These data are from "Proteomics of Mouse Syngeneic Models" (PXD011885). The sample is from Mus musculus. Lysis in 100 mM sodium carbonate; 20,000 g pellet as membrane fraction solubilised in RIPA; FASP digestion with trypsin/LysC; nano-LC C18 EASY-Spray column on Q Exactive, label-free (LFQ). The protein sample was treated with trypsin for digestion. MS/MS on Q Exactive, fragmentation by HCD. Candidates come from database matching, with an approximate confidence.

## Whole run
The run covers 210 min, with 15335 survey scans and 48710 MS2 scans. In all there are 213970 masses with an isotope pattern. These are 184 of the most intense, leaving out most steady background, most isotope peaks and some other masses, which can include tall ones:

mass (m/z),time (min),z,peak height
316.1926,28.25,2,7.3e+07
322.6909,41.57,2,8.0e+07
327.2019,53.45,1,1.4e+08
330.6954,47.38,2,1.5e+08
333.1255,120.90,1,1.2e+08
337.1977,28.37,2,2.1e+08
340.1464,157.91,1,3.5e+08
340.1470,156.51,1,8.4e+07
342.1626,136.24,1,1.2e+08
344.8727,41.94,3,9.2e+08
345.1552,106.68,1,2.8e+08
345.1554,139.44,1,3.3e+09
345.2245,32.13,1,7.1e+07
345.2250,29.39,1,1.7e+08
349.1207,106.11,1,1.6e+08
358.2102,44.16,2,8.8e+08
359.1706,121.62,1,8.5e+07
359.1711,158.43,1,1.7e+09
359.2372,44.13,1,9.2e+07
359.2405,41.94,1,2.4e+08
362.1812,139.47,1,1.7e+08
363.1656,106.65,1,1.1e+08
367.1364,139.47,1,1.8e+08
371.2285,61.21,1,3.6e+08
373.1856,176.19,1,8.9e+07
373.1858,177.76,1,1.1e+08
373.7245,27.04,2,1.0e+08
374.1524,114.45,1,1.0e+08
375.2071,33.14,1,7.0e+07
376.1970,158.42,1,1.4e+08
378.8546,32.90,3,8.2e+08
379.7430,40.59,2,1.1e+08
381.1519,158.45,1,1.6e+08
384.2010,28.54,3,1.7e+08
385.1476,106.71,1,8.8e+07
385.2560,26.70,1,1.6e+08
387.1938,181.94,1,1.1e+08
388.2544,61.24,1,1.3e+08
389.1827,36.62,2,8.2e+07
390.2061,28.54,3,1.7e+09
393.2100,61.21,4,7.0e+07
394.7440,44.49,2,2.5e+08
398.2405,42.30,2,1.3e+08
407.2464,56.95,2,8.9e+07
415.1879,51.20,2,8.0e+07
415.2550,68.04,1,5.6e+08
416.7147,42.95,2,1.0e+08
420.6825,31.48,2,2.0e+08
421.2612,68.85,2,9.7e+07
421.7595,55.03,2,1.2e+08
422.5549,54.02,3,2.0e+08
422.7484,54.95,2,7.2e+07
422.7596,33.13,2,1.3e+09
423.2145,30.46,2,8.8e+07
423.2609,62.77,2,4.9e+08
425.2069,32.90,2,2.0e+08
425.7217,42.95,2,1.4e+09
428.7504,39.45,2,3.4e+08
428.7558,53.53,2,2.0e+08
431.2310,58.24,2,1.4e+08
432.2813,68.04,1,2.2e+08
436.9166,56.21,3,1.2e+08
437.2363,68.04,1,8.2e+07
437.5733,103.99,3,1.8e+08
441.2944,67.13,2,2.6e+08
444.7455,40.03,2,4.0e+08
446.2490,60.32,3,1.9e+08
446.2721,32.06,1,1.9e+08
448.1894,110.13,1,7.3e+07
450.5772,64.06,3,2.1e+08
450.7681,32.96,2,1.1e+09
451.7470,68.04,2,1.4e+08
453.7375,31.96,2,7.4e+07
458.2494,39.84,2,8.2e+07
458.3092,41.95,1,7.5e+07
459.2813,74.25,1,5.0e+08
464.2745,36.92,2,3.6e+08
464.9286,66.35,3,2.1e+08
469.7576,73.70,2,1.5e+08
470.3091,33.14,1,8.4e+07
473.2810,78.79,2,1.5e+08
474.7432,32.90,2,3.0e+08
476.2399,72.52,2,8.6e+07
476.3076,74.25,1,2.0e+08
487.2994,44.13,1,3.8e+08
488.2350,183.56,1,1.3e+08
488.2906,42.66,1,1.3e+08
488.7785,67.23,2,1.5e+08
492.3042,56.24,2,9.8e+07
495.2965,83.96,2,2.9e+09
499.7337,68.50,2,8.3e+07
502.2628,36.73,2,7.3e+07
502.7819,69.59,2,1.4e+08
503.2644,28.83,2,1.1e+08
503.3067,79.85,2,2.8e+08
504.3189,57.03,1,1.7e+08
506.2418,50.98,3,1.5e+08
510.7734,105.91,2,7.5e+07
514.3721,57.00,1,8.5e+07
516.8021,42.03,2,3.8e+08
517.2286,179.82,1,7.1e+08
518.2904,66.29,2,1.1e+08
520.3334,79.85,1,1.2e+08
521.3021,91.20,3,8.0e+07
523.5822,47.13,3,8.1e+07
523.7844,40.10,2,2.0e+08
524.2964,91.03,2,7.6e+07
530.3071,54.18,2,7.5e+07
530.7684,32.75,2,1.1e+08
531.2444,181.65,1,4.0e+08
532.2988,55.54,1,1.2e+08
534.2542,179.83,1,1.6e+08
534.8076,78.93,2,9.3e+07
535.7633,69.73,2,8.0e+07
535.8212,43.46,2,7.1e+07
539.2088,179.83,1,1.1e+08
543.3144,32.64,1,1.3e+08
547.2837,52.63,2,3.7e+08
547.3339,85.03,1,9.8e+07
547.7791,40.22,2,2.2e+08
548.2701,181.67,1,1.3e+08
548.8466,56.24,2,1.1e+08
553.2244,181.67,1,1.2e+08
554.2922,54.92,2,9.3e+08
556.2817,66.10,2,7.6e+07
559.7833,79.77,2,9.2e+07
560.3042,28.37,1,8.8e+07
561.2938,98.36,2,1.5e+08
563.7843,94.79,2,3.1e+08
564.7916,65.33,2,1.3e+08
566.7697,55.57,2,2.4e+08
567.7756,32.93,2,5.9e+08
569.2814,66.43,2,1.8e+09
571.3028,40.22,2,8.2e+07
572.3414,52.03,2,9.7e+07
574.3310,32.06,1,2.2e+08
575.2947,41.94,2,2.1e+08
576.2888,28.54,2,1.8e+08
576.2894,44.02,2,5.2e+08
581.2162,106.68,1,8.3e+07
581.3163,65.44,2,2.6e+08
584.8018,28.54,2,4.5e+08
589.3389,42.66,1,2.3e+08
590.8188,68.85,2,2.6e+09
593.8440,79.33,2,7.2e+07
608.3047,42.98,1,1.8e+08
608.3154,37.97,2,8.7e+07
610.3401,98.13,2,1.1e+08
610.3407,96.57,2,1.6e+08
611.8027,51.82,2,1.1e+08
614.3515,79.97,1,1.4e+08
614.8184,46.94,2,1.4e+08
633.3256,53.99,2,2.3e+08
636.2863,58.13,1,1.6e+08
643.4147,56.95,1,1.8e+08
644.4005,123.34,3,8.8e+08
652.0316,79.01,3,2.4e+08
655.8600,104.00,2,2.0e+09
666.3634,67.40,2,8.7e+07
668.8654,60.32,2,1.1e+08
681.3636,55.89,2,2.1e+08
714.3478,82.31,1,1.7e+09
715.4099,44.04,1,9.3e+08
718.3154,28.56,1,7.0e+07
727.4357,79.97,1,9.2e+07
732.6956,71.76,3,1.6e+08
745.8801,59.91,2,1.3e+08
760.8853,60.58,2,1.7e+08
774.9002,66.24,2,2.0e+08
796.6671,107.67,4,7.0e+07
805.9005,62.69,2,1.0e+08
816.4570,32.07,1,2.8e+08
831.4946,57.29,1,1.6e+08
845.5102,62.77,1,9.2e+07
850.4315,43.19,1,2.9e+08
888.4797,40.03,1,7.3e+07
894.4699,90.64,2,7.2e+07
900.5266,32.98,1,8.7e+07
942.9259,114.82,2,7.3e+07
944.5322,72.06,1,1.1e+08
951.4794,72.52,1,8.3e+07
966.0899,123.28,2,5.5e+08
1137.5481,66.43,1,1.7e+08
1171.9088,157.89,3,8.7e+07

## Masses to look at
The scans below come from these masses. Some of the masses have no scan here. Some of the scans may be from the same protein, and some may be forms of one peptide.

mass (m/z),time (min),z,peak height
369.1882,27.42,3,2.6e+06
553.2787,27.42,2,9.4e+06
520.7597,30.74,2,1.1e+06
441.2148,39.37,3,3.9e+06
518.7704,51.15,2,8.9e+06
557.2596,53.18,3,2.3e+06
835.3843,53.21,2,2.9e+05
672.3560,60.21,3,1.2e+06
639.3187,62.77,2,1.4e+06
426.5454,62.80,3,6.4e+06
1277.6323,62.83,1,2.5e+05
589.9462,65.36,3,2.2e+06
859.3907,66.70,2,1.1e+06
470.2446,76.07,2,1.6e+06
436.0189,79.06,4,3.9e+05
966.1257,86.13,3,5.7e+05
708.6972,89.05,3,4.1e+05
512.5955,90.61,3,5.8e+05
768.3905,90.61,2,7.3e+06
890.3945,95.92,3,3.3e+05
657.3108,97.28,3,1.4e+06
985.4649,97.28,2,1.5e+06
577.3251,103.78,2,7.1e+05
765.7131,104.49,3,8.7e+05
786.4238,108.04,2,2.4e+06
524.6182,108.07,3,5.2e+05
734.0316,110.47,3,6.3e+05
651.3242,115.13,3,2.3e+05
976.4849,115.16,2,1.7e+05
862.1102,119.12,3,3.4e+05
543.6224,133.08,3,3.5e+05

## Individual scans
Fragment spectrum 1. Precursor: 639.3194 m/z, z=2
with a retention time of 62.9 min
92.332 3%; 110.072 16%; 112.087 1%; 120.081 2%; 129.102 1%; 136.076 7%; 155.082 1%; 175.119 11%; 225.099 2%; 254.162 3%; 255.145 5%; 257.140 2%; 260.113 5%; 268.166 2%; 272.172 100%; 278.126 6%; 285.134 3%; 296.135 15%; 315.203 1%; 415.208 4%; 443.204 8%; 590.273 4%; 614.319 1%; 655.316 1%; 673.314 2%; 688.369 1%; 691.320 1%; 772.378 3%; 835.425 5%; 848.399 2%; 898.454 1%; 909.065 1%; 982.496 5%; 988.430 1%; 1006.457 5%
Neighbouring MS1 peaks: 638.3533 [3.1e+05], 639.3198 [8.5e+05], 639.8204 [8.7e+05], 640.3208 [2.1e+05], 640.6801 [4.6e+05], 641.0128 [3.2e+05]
Peak annotations: {"175.119": "y1", "272.172": "y2", "688.369": "y6", "835.425": "y7", "982.496": "y8", "296.135": "b3", "443.204": "b4", "590.273": "b5", "691.320": "b6", "1006.457": "b9", "254.162": "y2-H2O", "255.145": "y2-NH3", "278.126": "b3-H2O", "673.314": "b6-H2O", "772.378": "b7-H2O", "415.208": "a4", "225.099": "int(SH)", "257.140": "int(HF-CO)", "285.134": "int(HF)", "110.072": "immonium H", "112.087": "immonium R-NH3", "120.081": "immonium F"}
Rank 1: ASHFFTVTDPR
Match confidence: very strong, 99%
Source protein: Sideroflexin-1 (Sfxn1, Q99JR1)

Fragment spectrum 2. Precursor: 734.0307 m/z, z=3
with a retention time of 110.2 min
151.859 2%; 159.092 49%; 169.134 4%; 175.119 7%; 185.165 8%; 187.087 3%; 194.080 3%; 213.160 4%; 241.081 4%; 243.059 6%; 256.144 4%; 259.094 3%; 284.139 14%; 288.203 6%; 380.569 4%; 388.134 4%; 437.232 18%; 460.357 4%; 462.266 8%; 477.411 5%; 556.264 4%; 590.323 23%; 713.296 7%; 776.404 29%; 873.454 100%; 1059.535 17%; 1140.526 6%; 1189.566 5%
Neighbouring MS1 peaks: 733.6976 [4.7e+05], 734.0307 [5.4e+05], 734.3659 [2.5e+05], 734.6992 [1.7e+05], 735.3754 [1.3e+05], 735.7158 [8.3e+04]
Peak annotations: {"175.119": "y1", "288.203": "y2", "462.266": "y4", "590.323": "y5", "776.404": "y6", "873.454": "y7", "437.232": "y7^2", "1059.535": "y8", "213.160": "b2", "1140.526": "b11", "185.165": "a2", "241.081": "int(EE-H2O)", "256.144": "int(WP-CO)", "259.094": "int(EE)", "284.139": "int(WP)", "388.134": "int(EEE)", "713.296": "int(PVEEEE)", "159.092": "immonium W"}
Rank 1: IVGGTPVEEEEWPWQSSLR via the M+1 peak
Match confidence: strong, 90%
Source protein: Transmembrane protease serine 11E (Tmprss11e, Q5S248)

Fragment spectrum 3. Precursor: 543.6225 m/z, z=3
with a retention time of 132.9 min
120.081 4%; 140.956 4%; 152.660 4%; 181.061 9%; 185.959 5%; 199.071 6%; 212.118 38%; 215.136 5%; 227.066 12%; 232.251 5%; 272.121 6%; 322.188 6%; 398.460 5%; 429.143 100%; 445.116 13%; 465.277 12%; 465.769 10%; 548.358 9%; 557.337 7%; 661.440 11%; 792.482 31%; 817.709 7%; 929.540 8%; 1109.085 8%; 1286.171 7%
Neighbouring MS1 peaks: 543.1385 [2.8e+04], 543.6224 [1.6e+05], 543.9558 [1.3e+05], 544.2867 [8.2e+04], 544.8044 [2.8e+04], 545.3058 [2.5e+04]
Peak annotations: {"322.188": "y2", "548.358": "y4", "661.440": "y5", "792.482": "y6", "929.540": "y7", "465.277": "y7^2", "557.337": "y9^2", "227.066": "b2-H2O", "120.081": "immonium F"}
Rank 1: EDDGVLAHMLLIFR
Match confidence: strong, 90%
Source protein: Transmembrane protease serine 11E (Tmprss11e, Q5S248)

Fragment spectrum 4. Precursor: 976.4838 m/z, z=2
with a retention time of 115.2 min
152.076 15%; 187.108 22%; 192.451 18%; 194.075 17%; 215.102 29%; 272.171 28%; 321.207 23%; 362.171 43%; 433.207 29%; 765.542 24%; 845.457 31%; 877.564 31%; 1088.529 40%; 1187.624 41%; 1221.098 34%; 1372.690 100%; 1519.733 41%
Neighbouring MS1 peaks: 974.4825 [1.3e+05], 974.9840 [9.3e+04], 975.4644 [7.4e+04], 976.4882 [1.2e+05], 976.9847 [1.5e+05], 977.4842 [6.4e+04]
Peak annotations: {"272.171": "y2", "845.457": "y7", "1088.529": "y9", "1187.624": "y10", "1372.690": "y13", "1519.733": "y14", "215.102": "b2", "362.171": "b3", "433.207": "b4", "187.108": "a2"}
Rank 1: DVFAFGGAVENPEYLAPR
Match confidence: strong, 90%
Source protein: Receptor tyrosine-protein kinase erbB-2 (Erbb2, P70424)

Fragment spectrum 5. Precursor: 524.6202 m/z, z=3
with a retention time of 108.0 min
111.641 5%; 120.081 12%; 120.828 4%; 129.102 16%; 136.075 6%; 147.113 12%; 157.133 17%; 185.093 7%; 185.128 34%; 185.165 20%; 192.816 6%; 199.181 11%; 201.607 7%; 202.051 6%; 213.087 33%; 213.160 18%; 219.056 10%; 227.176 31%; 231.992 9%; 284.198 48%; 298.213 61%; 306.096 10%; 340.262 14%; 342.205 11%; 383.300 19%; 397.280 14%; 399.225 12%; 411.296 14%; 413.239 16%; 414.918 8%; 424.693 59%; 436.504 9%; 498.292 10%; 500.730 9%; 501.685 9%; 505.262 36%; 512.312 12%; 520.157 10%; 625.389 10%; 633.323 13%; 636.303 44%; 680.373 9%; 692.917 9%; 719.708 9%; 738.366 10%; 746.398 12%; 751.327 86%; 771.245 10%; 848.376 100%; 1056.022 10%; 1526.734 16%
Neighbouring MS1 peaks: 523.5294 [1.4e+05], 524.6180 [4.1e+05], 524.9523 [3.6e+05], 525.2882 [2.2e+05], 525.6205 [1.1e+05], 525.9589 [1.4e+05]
Peak annotations: {"147.113": "y1", "505.262": "y4", "636.303": "y5", "751.327": "y6", "848.376": "y7", "424.693": "y7^2", "213.160": "b2", "284.198": "b3", "397.280": "b4", "625.389": "b6", "129.102": "y1-H2O", "185.165": "a2", "157.133": "int(LA-CO)", "185.093": "int(PD-CO)", "185.128": "int(LA)", "199.181": "int(LL-CO)", "213.087": "int(PD)", "227.176": "int(LL)", "298.213": "int(LAL)", "342.205": "int(LLD)", "411.296": "int(LALL)", "413.239": "int(ALLD)"}
Rank 1: VLALLDVPDMTQEK
Match confidence: very strong, 99%
Source protein: Golgi-resident adenosine 3',5'-bisphosphate 3'-phosphatase (Bpnt2, Q80V26)

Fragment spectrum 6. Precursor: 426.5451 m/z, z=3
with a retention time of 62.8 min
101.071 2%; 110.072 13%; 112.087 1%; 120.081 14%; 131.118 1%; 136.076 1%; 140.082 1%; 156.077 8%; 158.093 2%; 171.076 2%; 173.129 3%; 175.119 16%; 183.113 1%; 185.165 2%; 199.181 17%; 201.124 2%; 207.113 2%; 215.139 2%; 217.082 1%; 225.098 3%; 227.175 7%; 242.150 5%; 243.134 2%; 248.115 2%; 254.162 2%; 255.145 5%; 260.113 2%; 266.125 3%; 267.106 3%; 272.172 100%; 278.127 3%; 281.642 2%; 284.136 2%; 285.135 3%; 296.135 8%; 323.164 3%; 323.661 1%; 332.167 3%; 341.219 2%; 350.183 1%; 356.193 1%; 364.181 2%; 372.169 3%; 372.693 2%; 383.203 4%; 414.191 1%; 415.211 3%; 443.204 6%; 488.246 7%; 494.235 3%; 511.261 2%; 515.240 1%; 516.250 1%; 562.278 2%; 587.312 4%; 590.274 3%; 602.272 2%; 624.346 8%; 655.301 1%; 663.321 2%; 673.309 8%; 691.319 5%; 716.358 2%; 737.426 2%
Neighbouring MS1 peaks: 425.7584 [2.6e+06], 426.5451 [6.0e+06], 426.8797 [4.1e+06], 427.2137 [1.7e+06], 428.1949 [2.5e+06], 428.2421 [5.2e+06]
The same neutral mass as scan 1, in a different charge state and at about the same time. Shared peaks include scan 1's b3, b4, b5, b6, y1 and y2.
Peak annotations: {"175.119": "y1", "272.172": "y2", "488.246": "y4", "587.312": "y5", "296.135": "b3", "443.204": "b4", "590.274": "b5", "691.319": "b6", "158.093": "y1-NH3", "254.162": "y2-H2O", "255.145": "y2-NH3", "278.127": "b3-H2O", "673.309": "b6-H2O", "415.211": "a4", "562.278": "a5", "663.321": "a6", "173.129": "int(TV-CO)", "183.113": "int(TV-H2O)", "201.124": "int(TV)", "217.082": "int(TD)", "225.098": "int(SH)", "285.135": "int(HF)", "372.169": "int(SHF)", "110.072": "immonium H", "112.087": "immonium R-NH3", "120.081": "immonium F"}
Rank 1: ASHFFTVTDPR
Match confidence: strong, 90%
Source protein: Sideroflexin-1 (Sfxn1, Q99JR1)

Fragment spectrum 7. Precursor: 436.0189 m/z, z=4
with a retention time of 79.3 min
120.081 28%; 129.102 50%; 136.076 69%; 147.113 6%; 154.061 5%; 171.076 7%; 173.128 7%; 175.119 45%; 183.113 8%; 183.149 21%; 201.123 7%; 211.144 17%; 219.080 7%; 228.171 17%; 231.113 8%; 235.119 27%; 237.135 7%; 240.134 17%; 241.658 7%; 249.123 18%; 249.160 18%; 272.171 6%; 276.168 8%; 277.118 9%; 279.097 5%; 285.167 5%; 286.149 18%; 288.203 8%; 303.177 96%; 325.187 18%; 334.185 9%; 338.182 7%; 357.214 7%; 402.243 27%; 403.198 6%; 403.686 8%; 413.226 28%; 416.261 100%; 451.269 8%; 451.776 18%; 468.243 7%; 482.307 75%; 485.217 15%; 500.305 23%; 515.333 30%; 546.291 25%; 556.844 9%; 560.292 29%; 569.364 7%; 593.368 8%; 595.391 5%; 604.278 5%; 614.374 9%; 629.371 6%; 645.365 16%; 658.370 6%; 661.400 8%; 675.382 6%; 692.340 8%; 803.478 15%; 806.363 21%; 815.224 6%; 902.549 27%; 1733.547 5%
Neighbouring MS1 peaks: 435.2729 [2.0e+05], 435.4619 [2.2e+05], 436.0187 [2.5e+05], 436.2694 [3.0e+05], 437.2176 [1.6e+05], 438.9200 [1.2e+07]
Peak annotations: {"175.119": "y1", "303.177": "y2", "416.261": "y3", "515.333": "y4", "629.371": "y5", "228.171": "b2", "357.214": "b3", "569.364": "b5", "803.478": "b7", "402.243": "b7^2", "902.549": "b8", "451.776": "b8^2", "500.305": "b9^2", "556.844": "b10^2", "285.167": "y2-H2O", "286.149": "y2-NH3", "211.144": "b2-NH3", "325.187": "int(PLN)", "334.185": "int(PHV)", "658.370": "int(PHVPLN)"}
Rank 1: VKEVLPHVPLNVIQR
Match confidence: very strong, 99%
Source protein: Lipid droplet-regulating VLDL assembly factor AUP1 (Aup1, P70295)

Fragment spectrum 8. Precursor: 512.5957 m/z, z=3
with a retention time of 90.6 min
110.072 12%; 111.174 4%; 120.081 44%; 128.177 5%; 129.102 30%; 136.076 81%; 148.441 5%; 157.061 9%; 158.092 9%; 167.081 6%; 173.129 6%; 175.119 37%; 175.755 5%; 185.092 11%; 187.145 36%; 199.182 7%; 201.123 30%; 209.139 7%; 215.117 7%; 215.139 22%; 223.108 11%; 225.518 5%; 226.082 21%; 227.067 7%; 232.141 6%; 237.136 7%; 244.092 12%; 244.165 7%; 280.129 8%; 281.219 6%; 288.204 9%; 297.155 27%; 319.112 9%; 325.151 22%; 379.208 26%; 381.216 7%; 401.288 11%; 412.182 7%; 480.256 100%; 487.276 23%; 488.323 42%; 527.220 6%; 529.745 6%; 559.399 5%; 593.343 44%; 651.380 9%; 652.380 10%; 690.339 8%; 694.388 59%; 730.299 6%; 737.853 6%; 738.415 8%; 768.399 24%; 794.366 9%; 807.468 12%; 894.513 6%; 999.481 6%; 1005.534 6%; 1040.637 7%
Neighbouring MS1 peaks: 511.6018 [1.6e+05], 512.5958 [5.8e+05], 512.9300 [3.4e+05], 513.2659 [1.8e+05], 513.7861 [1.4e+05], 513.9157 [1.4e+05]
Peak annotations: {"175.119": "y1", "232.141": "y2", "379.208": "y3", "480.256": "y4", "593.343": "y5", "694.388": "y6", "807.468": "y7", "894.513": "y8", "244.092": "b2", "158.092": "y1-NH3", "215.117": "y2-NH3", "487.276": "y9-H2O^2", "226.082": "b2-H2O", "227.067": "b2-NH3", "325.151": "b3-H2O", "412.182": "b4-H2O", "167.081": "int(PS-H2O)", "173.129": "int(SL-CO)", "185.092": "int(PS)", "187.145": "int(LT-CO)", "201.123": "int(SL)", "215.139": "int(LT)", "120.081": "immonium F"}
Rank 1: ENVSDPSLTITFGR
Match confidence: very strong, 99%
Source protein: Lysosome-associated membrane glycoprotein 1 (Lamp1, P11438)

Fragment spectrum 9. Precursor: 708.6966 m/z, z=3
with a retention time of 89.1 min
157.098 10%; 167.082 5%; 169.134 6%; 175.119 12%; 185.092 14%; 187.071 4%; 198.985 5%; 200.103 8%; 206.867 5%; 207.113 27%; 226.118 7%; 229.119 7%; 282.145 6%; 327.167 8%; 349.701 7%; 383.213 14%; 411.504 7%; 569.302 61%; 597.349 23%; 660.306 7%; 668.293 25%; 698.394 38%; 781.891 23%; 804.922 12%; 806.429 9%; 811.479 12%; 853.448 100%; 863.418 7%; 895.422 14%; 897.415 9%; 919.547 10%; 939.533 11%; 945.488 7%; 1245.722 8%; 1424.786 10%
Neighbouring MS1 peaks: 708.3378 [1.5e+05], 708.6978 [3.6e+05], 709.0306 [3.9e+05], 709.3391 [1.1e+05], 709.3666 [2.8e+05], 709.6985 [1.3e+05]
Peak annotations: {"175.119": "y1", "383.213": "y3", "597.349": "y5", "698.394": "y6", "349.701": "y6^2", "811.479": "y7", "939.533": "y8", "804.922": "y15^2", "853.448": "y16^2", "945.488": "y18^2", "207.113": "a2", "157.098": "int(PS-CO)", "167.082": "int(PS-H2O)", "185.092": "int(PS)", "282.145": "int(PSP)"}
Rank 1: SFPSPPSPSSDVQLTTLAHR
Match confidence: strong, 90%
Source protein: Lipid droplet-regulating VLDL assembly factor AUP1 (Aup1, P70295)

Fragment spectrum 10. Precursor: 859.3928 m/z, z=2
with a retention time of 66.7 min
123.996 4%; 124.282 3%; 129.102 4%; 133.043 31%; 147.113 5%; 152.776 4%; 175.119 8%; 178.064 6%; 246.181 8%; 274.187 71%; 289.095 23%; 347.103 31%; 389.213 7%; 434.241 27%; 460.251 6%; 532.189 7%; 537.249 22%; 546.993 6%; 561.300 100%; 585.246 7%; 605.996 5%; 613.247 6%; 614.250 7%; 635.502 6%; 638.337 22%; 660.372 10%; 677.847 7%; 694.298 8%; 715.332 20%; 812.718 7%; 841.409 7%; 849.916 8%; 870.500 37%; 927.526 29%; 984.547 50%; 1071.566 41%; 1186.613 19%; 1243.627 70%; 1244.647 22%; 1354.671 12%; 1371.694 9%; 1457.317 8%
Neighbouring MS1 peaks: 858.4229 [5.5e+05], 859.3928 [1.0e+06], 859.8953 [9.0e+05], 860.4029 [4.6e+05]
Peak annotations: {"175.119": "y1", "274.187": "y2", "389.213": "y3", "460.251": "y4", "561.300": "y5", "660.372": "y6", "870.500": "y8", "927.526": "y9", "984.547": "y10", "1071.566": "y11", "1186.613": "y12", "1243.627": "y13", "1371.694": "y14", "347.103": "b3", "532.189": "b5", "1354.671": "y14-NH3", "289.095": "int(C[Carbamidomethyl]Q)", "133.043": "immonium C(cam)"}
Rank 1: DAC[Carbamidomethyl]QGDSGGPLVTADVR
Match confidence: very strong, 99%
Source protein: Transmembrane protease serine 11E (Tmprss11e, Q5S248)

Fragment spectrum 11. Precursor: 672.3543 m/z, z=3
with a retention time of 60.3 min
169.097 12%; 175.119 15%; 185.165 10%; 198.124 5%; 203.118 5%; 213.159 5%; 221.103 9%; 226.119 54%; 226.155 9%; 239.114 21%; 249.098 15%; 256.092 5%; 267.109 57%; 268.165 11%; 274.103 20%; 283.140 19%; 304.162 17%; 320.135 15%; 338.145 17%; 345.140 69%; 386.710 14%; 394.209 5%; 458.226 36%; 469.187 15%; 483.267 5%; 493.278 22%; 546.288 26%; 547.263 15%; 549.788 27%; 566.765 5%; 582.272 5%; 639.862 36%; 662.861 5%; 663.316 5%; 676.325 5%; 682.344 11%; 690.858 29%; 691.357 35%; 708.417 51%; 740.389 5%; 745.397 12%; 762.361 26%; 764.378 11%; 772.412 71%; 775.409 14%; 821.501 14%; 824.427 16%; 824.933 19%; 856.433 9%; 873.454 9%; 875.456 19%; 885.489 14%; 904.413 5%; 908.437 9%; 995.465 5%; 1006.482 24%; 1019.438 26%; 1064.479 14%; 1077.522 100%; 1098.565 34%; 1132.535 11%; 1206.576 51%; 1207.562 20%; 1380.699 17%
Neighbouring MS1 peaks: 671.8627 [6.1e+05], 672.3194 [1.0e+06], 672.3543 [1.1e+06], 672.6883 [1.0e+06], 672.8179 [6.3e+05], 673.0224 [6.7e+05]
Peak annotations: {"745.397": "y7", "873.454": "y8", "1098.565": "y10", "549.788": "y10^2", "1380.699": "y13", "690.858": "y13^2", "740.389": "y14^2", "824.427": "y16^2", "856.433": "y8-NH3", "682.344": "y13-NH3^2", "691.357": "y13^2 isotope", "824.933": "y16^2 isotope"}
Rank 1: AAPQPAVPGQPQQGSFVAHK
Match confidence: strong, 90%
Source protein: Zinc finger CCCH domain-containing protein 18 (Zc3h18, Q0P678)

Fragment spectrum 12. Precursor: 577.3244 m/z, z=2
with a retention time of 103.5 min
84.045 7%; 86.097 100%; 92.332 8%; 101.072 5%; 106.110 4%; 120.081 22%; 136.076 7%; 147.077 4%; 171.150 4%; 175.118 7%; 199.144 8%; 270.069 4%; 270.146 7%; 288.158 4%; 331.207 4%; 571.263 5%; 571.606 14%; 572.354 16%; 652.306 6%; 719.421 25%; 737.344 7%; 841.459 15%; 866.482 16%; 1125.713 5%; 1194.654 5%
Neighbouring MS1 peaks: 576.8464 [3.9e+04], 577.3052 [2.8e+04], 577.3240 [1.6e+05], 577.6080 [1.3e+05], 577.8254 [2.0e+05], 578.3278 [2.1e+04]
Peak annotations: {"175.118": "y1", "331.207": "y3", "572.354": "y5", "719.421": "y6", "866.482": "y7", "288.158": "b3", "270.146": "b3-H2O", "147.077": "a2", "84.045": "immonium Q-NH3", "86.097": "immonium L/I", "101.072": "immonium Q", "120.081": "immonium F"}
Rank 1: SSLFFLQGVR
Match confidence: very strong, 99%
Source protein: Lysosome-associated membrane glycoprotein 1 (Lamp1, P11438)

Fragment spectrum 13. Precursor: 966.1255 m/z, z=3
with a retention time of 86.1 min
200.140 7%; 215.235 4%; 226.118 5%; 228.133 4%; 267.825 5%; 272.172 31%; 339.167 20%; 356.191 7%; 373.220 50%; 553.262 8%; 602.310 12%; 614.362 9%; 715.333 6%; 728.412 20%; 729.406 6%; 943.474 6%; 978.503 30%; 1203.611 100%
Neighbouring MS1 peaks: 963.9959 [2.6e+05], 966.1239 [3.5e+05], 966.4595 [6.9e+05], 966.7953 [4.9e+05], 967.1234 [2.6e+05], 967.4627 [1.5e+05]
Peak annotations: {"272.172": "y2", "373.220": "y3", "614.362": "y6", "728.412": "y7", "978.503": "y9", "1203.611": "y11", "602.310": "y11^2", "228.133": "b2", "356.191": "b3", "339.167": "b3-NH3", "553.262": "b5-NH3", "200.140": "a2", "226.118": "int(QP)"}
Rank 1: QVQVDYIDTQTC[Carbamidomethyl]NQPQSYNGAITPR
Match confidence: strong, 90%
Source protein: Transmembrane protease serine 11E (Tmprss11e, Q5S248)

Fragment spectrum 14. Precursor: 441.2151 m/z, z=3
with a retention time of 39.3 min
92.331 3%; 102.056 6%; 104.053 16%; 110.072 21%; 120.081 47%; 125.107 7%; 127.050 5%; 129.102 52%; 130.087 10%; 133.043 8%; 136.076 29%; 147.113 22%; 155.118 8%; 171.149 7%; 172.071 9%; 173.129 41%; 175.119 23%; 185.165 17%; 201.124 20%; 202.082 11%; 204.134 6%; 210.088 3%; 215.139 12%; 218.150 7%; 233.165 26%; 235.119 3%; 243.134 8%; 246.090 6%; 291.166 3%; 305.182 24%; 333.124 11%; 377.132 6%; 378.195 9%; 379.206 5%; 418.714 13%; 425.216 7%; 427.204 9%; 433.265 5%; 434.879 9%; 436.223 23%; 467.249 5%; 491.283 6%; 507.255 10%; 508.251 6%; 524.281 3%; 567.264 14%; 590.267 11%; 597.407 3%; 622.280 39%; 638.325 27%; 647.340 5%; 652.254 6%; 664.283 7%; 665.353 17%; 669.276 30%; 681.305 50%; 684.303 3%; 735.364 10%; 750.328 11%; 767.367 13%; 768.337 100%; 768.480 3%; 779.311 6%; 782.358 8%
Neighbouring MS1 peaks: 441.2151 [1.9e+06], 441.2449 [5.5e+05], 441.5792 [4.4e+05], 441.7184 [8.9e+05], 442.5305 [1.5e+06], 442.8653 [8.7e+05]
Peak annotations: {"147.113": "y1", "204.134": "y2", "291.166": "y3", "378.195": "y4", "491.283": "y5", "379.206": "b3", "508.251": "b4", "129.102": "y1-H2O", "130.087": "y1-NH3", "102.056": "immonium E", "110.072": "immonium H", "133.043": "immonium C(cam)", "136.076": "immonium Y"}
Rank 1: LHQEYC[Carbamidomethyl]LSSGK
Match confidence: strong, 90%
Source protein: Holliday junction recognition protein (Hjurp, Q6PG16)
Likely co-fragmented peptide: IENVYSR/2 at m/z 440.73, with y1 175.119, b2 243.134, y3 425.216, y4 524.281, y5 638.325, y6 767.367

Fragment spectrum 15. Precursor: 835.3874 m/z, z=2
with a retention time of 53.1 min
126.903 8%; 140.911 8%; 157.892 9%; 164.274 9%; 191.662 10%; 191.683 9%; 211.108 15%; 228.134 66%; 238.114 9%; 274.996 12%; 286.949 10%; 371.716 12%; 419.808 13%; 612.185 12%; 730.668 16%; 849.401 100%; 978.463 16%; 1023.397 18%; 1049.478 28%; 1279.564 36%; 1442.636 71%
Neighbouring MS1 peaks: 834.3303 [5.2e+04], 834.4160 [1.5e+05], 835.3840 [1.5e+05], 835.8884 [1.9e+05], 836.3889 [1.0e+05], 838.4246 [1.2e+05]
Peak annotations: {"849.401": "y6", "1049.478": "y8", "1279.564": "y10", "1442.636": "y11", "228.134": "b2", "211.108": "b2-NH3"}
Rank 1: VQYTEAEPYHNYR
Match confidence: strong, 90%
Source protein: Zinc finger CCCH domain-containing protein 18 (Zc3h18, Q0P678)

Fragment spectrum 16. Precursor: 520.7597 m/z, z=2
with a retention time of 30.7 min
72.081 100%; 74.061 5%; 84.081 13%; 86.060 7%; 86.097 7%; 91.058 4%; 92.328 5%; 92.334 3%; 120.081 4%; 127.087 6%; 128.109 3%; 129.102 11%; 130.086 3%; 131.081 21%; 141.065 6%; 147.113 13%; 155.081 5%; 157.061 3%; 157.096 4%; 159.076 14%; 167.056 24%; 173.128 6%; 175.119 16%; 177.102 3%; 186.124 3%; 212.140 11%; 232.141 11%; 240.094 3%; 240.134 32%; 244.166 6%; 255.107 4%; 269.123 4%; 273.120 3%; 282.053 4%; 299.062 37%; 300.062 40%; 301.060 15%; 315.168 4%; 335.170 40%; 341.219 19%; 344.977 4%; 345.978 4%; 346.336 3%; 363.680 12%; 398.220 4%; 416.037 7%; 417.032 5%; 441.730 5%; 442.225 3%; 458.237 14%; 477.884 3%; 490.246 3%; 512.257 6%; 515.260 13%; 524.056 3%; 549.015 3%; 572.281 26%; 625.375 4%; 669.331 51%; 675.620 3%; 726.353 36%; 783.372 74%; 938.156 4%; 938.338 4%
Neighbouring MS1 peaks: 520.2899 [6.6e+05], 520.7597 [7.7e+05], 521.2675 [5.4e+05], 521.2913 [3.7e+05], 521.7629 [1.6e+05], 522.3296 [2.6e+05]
Peak annotations: {"175.119": "y1", "232.141": "y2", "458.237": "y4", "515.260": "y5", "572.281": "y6", "669.331": "y7", "335.170": "y7^2", "726.353": "y8", "363.680": "y8^2", "783.372": "y9", "441.730": "y10^2", "159.076": "b2", "315.168": "b4", "141.065": "b2-H2O", "240.134": "b3-H2O", "131.081": "a2", "127.087": "int(GP-CO)", "129.102": "int(VG-CO)", "155.081": "int(GP)", "157.096": "int(VG)", "269.123": "int(GGPG)", "72.081": "immonium V", "74.061": "immonium T"}
Rank 1: GTVGGPGGPEGR
Match confidence: very strong, 99%
Source protein: Solute carrier family 12 member 9 (Slc12a9, Q99MR3)

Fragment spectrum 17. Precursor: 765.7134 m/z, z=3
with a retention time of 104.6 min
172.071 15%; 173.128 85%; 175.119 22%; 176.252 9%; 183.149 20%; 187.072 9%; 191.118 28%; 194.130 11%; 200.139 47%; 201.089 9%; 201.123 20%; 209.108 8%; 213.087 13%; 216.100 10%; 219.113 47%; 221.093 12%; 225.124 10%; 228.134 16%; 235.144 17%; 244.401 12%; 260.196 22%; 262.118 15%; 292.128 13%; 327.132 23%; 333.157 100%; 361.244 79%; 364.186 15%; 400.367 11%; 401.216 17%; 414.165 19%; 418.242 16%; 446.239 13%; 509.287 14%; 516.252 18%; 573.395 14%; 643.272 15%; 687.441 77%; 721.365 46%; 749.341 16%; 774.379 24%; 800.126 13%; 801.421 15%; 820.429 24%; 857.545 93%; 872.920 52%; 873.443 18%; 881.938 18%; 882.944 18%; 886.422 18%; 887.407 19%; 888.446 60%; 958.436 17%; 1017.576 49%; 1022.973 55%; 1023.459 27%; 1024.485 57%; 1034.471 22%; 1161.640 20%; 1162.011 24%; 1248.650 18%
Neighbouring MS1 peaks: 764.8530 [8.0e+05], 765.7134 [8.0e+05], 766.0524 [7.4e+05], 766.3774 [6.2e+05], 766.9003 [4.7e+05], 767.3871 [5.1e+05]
Peak annotations: {"260.196": "y2", "361.244": "y3", "573.395": "y5", "687.441": "y6", "857.545": "y8", "1017.576": "y9", "509.287": "y9^2", "1161.640": "y11", "1248.650": "y12", "881.938": "y17^2", "219.113": "b2", "333.157": "b3", "446.239": "b4", "872.920": "y17-H2O^2", "516.252": "b5-NH3", "191.118": "a2", "418.242": "a4", "173.128": "int(IS-CO)", "200.139": "int(NI-CO)", "201.123": "int(IS)", "228.134": "int(NI)", "262.118": "int(FN)", "327.132": "int(PND)", "414.165": "int(SPND)"}
Rank 1: AFNISPNDTSSGSC[Carbamidomethyl]GINLVTLK
Match confidence: very strong, 99%
Source protein: Lysosome-associated membrane glycoprotein 1 (Lamp1, P11438)

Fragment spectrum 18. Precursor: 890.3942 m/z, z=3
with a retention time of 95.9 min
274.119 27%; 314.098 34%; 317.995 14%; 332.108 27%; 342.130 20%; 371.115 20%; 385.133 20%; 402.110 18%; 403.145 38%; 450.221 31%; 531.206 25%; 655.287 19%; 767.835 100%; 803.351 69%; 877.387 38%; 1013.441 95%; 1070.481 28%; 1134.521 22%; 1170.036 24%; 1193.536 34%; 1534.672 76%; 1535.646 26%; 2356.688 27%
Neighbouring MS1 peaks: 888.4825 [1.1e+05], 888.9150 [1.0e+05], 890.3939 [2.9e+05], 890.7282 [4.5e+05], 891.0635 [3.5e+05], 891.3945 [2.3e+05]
Peak annotations: {"450.221": "y4", "1193.536": "y11", "1534.672": "y14", "767.835": "y14^2", "803.351": "y15^2", "1013.441": "y18^2", "332.108": "b3", "403.145": "b4", "531.206": "b5", "314.098": "b3-H2O", "385.133": "b4-H2O", "274.119": "int(SW)", "342.130": "int(PED)"}
Rank 1: DSEAQISWFAPEDHGYGTEVSSEK
Match confidence: strong, 90%
Source protein: ATP-dependent DNA/RNA helicase DHX36 (Dhx36, Q8VHK9)

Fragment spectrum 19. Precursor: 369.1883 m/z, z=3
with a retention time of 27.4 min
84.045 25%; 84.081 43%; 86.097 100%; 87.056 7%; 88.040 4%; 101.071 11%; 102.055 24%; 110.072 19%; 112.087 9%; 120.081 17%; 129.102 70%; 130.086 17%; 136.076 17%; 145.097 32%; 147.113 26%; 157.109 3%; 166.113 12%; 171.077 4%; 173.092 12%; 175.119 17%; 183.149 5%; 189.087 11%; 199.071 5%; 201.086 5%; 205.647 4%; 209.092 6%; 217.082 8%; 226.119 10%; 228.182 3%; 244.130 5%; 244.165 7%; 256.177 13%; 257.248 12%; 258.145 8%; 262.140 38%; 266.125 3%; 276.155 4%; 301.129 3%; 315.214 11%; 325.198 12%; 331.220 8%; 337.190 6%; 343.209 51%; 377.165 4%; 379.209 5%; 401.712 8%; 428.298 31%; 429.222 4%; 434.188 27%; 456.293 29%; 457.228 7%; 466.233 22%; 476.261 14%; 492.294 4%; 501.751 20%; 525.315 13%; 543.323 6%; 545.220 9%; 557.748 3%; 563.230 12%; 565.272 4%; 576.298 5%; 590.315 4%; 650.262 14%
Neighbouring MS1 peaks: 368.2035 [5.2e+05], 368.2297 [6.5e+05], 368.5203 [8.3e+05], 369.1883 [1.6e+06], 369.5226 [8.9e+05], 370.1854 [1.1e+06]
Peak annotations: {"147.113": "y1", "262.140": "y2", "377.165": "y3", "189.087": "y3^2", "434.188": "y4", "563.230": "y5", "650.262": "y6", "256.177": "b2", "343.209": "b3", "456.293": "b4", "543.323": "b5", "129.102": "y1-H2O", "130.086": "y1-NH3", "244.130": "y2-H2O", "545.220": "y5-H2O", "120.081": "b2-NH3^2", "325.198": "b3-H2O", "525.315": "b5-H2O", "228.182": "a2", "315.214": "a3", "428.298": "a4", "199.071": "int(SE-H2O)", "217.082": "int(SE)", "84.045": "immonium E-H2O", "84.081": "immonium K-NH3", "86.097": "immonium L/I", "88.040": "immonium D", "102.055": "immonium E", "112.087": "immonium R-NH3"}
Rank 1: RVSISEGDDK
Match confidence: very strong, 99%
Source protein: rRNA 2'-O-methyltransferase fibrillarin (Fbl, P35550)

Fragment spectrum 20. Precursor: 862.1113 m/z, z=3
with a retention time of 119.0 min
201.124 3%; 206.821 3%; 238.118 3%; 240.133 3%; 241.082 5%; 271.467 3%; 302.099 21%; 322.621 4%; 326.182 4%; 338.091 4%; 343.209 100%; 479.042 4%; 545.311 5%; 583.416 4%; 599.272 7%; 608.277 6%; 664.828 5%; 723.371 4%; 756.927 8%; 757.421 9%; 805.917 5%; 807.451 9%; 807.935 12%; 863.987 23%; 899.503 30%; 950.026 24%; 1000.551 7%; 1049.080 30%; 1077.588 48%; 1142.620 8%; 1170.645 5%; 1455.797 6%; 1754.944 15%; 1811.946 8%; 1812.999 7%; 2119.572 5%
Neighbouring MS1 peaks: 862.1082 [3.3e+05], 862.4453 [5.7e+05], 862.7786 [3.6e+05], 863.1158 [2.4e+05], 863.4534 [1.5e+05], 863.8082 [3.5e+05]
Peak annotations: {"343.209": "y3", "545.311": "y10^2", "756.927": "y13^2", "807.451": "y14^2", "863.987": "y15^2", "899.503": "y16^2", "950.026": "y17^2", "1000.551": "y18^2", "1049.080": "y19^2", "1077.588": "y20^2", "302.099": "b3", "326.182": "y3-NH3"}
Rank 1: DGEEGPTTALTFLYLPRPPADPAR
Match confidence: very strong, 99%
Source protein: Solute carrier family 12 member 9 (Slc12a9, Q99MR3)

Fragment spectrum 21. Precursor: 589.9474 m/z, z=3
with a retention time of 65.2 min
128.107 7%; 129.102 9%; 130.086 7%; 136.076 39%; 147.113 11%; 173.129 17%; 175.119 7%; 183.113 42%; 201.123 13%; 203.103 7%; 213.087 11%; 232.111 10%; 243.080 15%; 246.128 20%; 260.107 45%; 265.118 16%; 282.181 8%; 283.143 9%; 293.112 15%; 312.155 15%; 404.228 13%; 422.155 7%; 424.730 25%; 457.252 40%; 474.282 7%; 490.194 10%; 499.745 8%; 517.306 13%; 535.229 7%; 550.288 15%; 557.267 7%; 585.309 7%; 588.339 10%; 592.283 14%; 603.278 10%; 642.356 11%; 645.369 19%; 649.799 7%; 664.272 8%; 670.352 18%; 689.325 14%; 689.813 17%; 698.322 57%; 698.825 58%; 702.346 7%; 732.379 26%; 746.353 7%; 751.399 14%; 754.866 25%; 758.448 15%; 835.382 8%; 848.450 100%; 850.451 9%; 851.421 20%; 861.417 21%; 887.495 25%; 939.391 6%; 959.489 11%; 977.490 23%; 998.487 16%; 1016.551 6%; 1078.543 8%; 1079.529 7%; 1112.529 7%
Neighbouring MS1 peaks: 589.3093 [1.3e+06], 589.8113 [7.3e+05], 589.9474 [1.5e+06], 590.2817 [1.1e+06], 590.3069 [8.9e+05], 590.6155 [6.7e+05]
Peak annotations: {"175.119": "y1", "457.252": "y4", "585.309": "y5", "732.379": "y6", "861.417": "y7", "998.487": "y8", "499.745": "y8^2", "1112.529": "y9", "592.283": "y10^2", "649.799": "y11^2", "698.322": "y12^2", "754.866": "y13^2", "260.107": "b2", "689.325": "y12-H2O^2", "689.813": "y12-NH3^2", "746.353": "y13-NH3^2", "232.111": "a2", "535.229": "int(PDANH)", "664.272": "int(PDANHE)", "698.825": "y12^2 isotope"}
Rank 1: VC[Carbamidomethyl]LPDANHEFQPGQR
Match confidence: very strong, 99%
Source protein: Transmembrane protease serine 11E (Tmprss11e, Q5S248)

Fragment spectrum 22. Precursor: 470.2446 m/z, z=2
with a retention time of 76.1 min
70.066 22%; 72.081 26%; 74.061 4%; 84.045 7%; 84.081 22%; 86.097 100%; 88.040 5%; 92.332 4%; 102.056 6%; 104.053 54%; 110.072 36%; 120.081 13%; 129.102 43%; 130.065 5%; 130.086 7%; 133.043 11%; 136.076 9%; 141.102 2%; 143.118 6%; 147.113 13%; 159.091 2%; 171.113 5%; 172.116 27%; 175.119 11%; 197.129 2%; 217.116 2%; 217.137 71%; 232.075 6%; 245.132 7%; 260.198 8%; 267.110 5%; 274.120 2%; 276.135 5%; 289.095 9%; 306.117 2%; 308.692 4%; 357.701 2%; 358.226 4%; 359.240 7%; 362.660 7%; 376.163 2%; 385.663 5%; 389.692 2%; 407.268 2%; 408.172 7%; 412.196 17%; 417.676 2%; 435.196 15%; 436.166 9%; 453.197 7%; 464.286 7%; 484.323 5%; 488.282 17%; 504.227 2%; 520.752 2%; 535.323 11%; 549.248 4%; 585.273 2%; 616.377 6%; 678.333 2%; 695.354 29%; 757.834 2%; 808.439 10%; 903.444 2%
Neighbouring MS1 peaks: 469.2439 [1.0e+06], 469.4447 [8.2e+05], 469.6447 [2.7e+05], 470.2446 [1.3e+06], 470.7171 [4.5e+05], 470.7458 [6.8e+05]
Peak annotations: {"147.113": "y1", "260.198": "y2", "407.268": "y3", "464.286": "y4", "535.323": "y5", "695.354": "y6", "808.439": "y7", "245.132": "b2", "129.102": "y1-H2O", "130.086": "y1-NH3", "678.333": "y6-NH3", "217.137": "a2", "232.075": "int(C[Carbamidomethyl]A)", "274.120": "int(LC[Carbamidomethyl])", "276.135": "int(AGF)", "289.095": "int(C[Carbamidomethyl]AG)", "436.166": "int(C[Carbamidomethyl]AGF)", "84.081": "immonium K-NH3", "86.097": "immonium L/I", "104.053": "immonium M", "120.081": "immonium F", "133.043": "immonium C(cam)"}
Rank 1: MLC[Carbamidomethyl]AGFLK
Match confidence: very strong, 99%
Source protein: Transmembrane protease serine 11E (Tmprss11e, Q5S248)

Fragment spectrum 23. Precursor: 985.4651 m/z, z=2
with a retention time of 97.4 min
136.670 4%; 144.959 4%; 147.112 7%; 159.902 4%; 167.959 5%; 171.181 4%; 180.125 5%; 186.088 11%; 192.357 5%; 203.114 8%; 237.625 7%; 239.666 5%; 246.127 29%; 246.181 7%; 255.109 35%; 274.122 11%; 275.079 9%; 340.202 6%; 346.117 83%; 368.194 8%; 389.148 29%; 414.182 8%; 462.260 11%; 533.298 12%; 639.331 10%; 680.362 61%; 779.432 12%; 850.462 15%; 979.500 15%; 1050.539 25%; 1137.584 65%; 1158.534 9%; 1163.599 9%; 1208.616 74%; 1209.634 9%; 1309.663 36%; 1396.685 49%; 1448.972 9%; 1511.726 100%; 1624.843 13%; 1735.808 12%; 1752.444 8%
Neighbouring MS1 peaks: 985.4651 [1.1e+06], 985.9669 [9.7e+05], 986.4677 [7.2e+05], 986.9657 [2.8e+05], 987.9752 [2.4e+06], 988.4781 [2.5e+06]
Peak annotations: {"147.112": "y1", "246.181": "y2", "462.260": "y4", "533.298": "y5", "680.362": "y6", "779.432": "y7", "850.462": "y8", "979.500": "y9", "1050.539": "y10", "1137.584": "y11", "1208.616": "y12", "1309.663": "y13", "1396.685": "y14", "1511.726": "y15", "186.088": "b2", "346.117": "b3", "246.127": "int(C[Carbamidomethyl]I-CO)", "274.122": "int(C[Carbamidomethyl]I)", "275.079": "int(NC[Carbamidomethyl])", "389.148": "int(C[Carbamidomethyl]ID)"}
Rank 1: ANC[Carbamidomethyl]IDSTASAEAVFASEVK
Match confidence: very strong, 99%
Source protein: rRNA 2'-O-methyltransferase fibrillarin (Fbl, P35550)

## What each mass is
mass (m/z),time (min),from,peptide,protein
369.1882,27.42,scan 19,RVSISEGDDK,Fbl
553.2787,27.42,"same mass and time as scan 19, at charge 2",RVSISEGDDK,Fbl
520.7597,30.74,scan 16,GTVGGPGGPEGR,Slc12a9
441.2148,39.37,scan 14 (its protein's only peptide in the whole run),LHQEYC[Carbamidomethyl]LSSGK,Hjurp (rests on one peptide)
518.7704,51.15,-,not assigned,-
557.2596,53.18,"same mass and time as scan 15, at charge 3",VQYTEAEPYHNYR,Zc3h18
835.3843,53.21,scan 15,VQYTEAEPYHNYR,Zc3h18
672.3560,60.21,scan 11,AAPQPAVPGQPQQGSFVAHK,Zc3h18
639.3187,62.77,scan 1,ASHFFTVTDPR,Sfxn1
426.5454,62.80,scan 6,ASHFFTVTDPR,Sfxn1
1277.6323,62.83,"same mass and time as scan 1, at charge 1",ASHFFTVTDPR,Sfxn1
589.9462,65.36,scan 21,VC[Carbamidomethyl]LPDANHEFQPGQR,Tmprss11e
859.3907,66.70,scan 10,DAC[Carbamidomethyl]QGDSGGPLVTADVR,Tmprss11e
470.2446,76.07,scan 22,MLC[Carbamidomethyl]AGFLK,Tmprss11e
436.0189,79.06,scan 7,VKEVLPHVPLNVIQR,Aup1
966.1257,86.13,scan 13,QVQVDYIDTQTC[Carbamidomethyl]NQPQSYNGAITPR,Tmprss11e
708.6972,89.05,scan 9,SFPSPPSPSSDVQLTTLAHR,Aup1
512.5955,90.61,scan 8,ENVSDPSLTITFGR,Lamp1
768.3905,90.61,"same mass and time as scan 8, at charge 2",ENVSDPSLTITFGR,Lamp1
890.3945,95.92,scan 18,DSEAQISWFAPEDHGYGTEVSSEK,Dhx36
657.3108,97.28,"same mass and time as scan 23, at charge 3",ANC[Carbamidomethyl]IDSTASAEAVFASEVK,Fbl
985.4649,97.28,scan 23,ANC[Carbamidomethyl]IDSTASAEAVFASEVK,Fbl
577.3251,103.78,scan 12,SSLFFLQGVR,Lamp1
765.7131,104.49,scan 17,AFNISPNDTSSGSC[Carbamidomethyl]GINLVTLK,Lamp1
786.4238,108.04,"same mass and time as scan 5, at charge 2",VLALLDVPDMTQEK,Bpnt2
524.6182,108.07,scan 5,VLALLDVPDMTQEK,Bpnt2
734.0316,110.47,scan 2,IVGGTPVEEEEWPWQSSLR via the M+1 peak,Tmprss11e
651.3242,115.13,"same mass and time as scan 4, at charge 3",DVFAFGGAVENPEYLAPR,Erbb2
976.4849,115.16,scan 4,DVFAFGGAVENPEYLAPR,Erbb2
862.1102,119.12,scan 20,DGEEGPTTALTFLYLPRPPADPAR,Slc12a9
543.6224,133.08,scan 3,EDDGVLAHMLLIFR,Tmprss11e

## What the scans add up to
- Scans 2, 3, 10, 13, 21 and 22: 6 peptides of Transmembrane protease serine 11E (Tmprss11e, Q5S248). These scans cover residues 110-123, 192-210, 296-310, 331-363 and 367-383 of its 423 residues.
- Scans 7 and 9: 2 peptides of Lipid droplet-regulating VLDL assembly factor AUP1 (Aup1, P70295). These scans cover residues 284-318 of its 410 residues.
- Scans 8, 12 and 17: 3 peptides of Lysosome-associated membrane glycoprotein 1 (Lamp1, P11438). These scans cover residues 77-90, 246-267 and 285-294 of its 406 residues.
- Scans 11 and 15: 2 peptides of Zinc finger CCCH domain-containing protein 18 (Zc3h18, Q0P678). These scans cover residues 386-398 and 791-810 of its 948 residues.
- Scans 16 and 20: 2 peptides of Solute carrier family 12 member 9 (Slc12a9, Q99MR3). These scans cover residues 847-882 of its 914 residues.
- Scans 19 and 23: 2 peptides of rRNA 2'-O-methyltransferase fibrillarin (Fbl, P35550). These scans cover residues 128-137 and 272-290 of its 327 residues.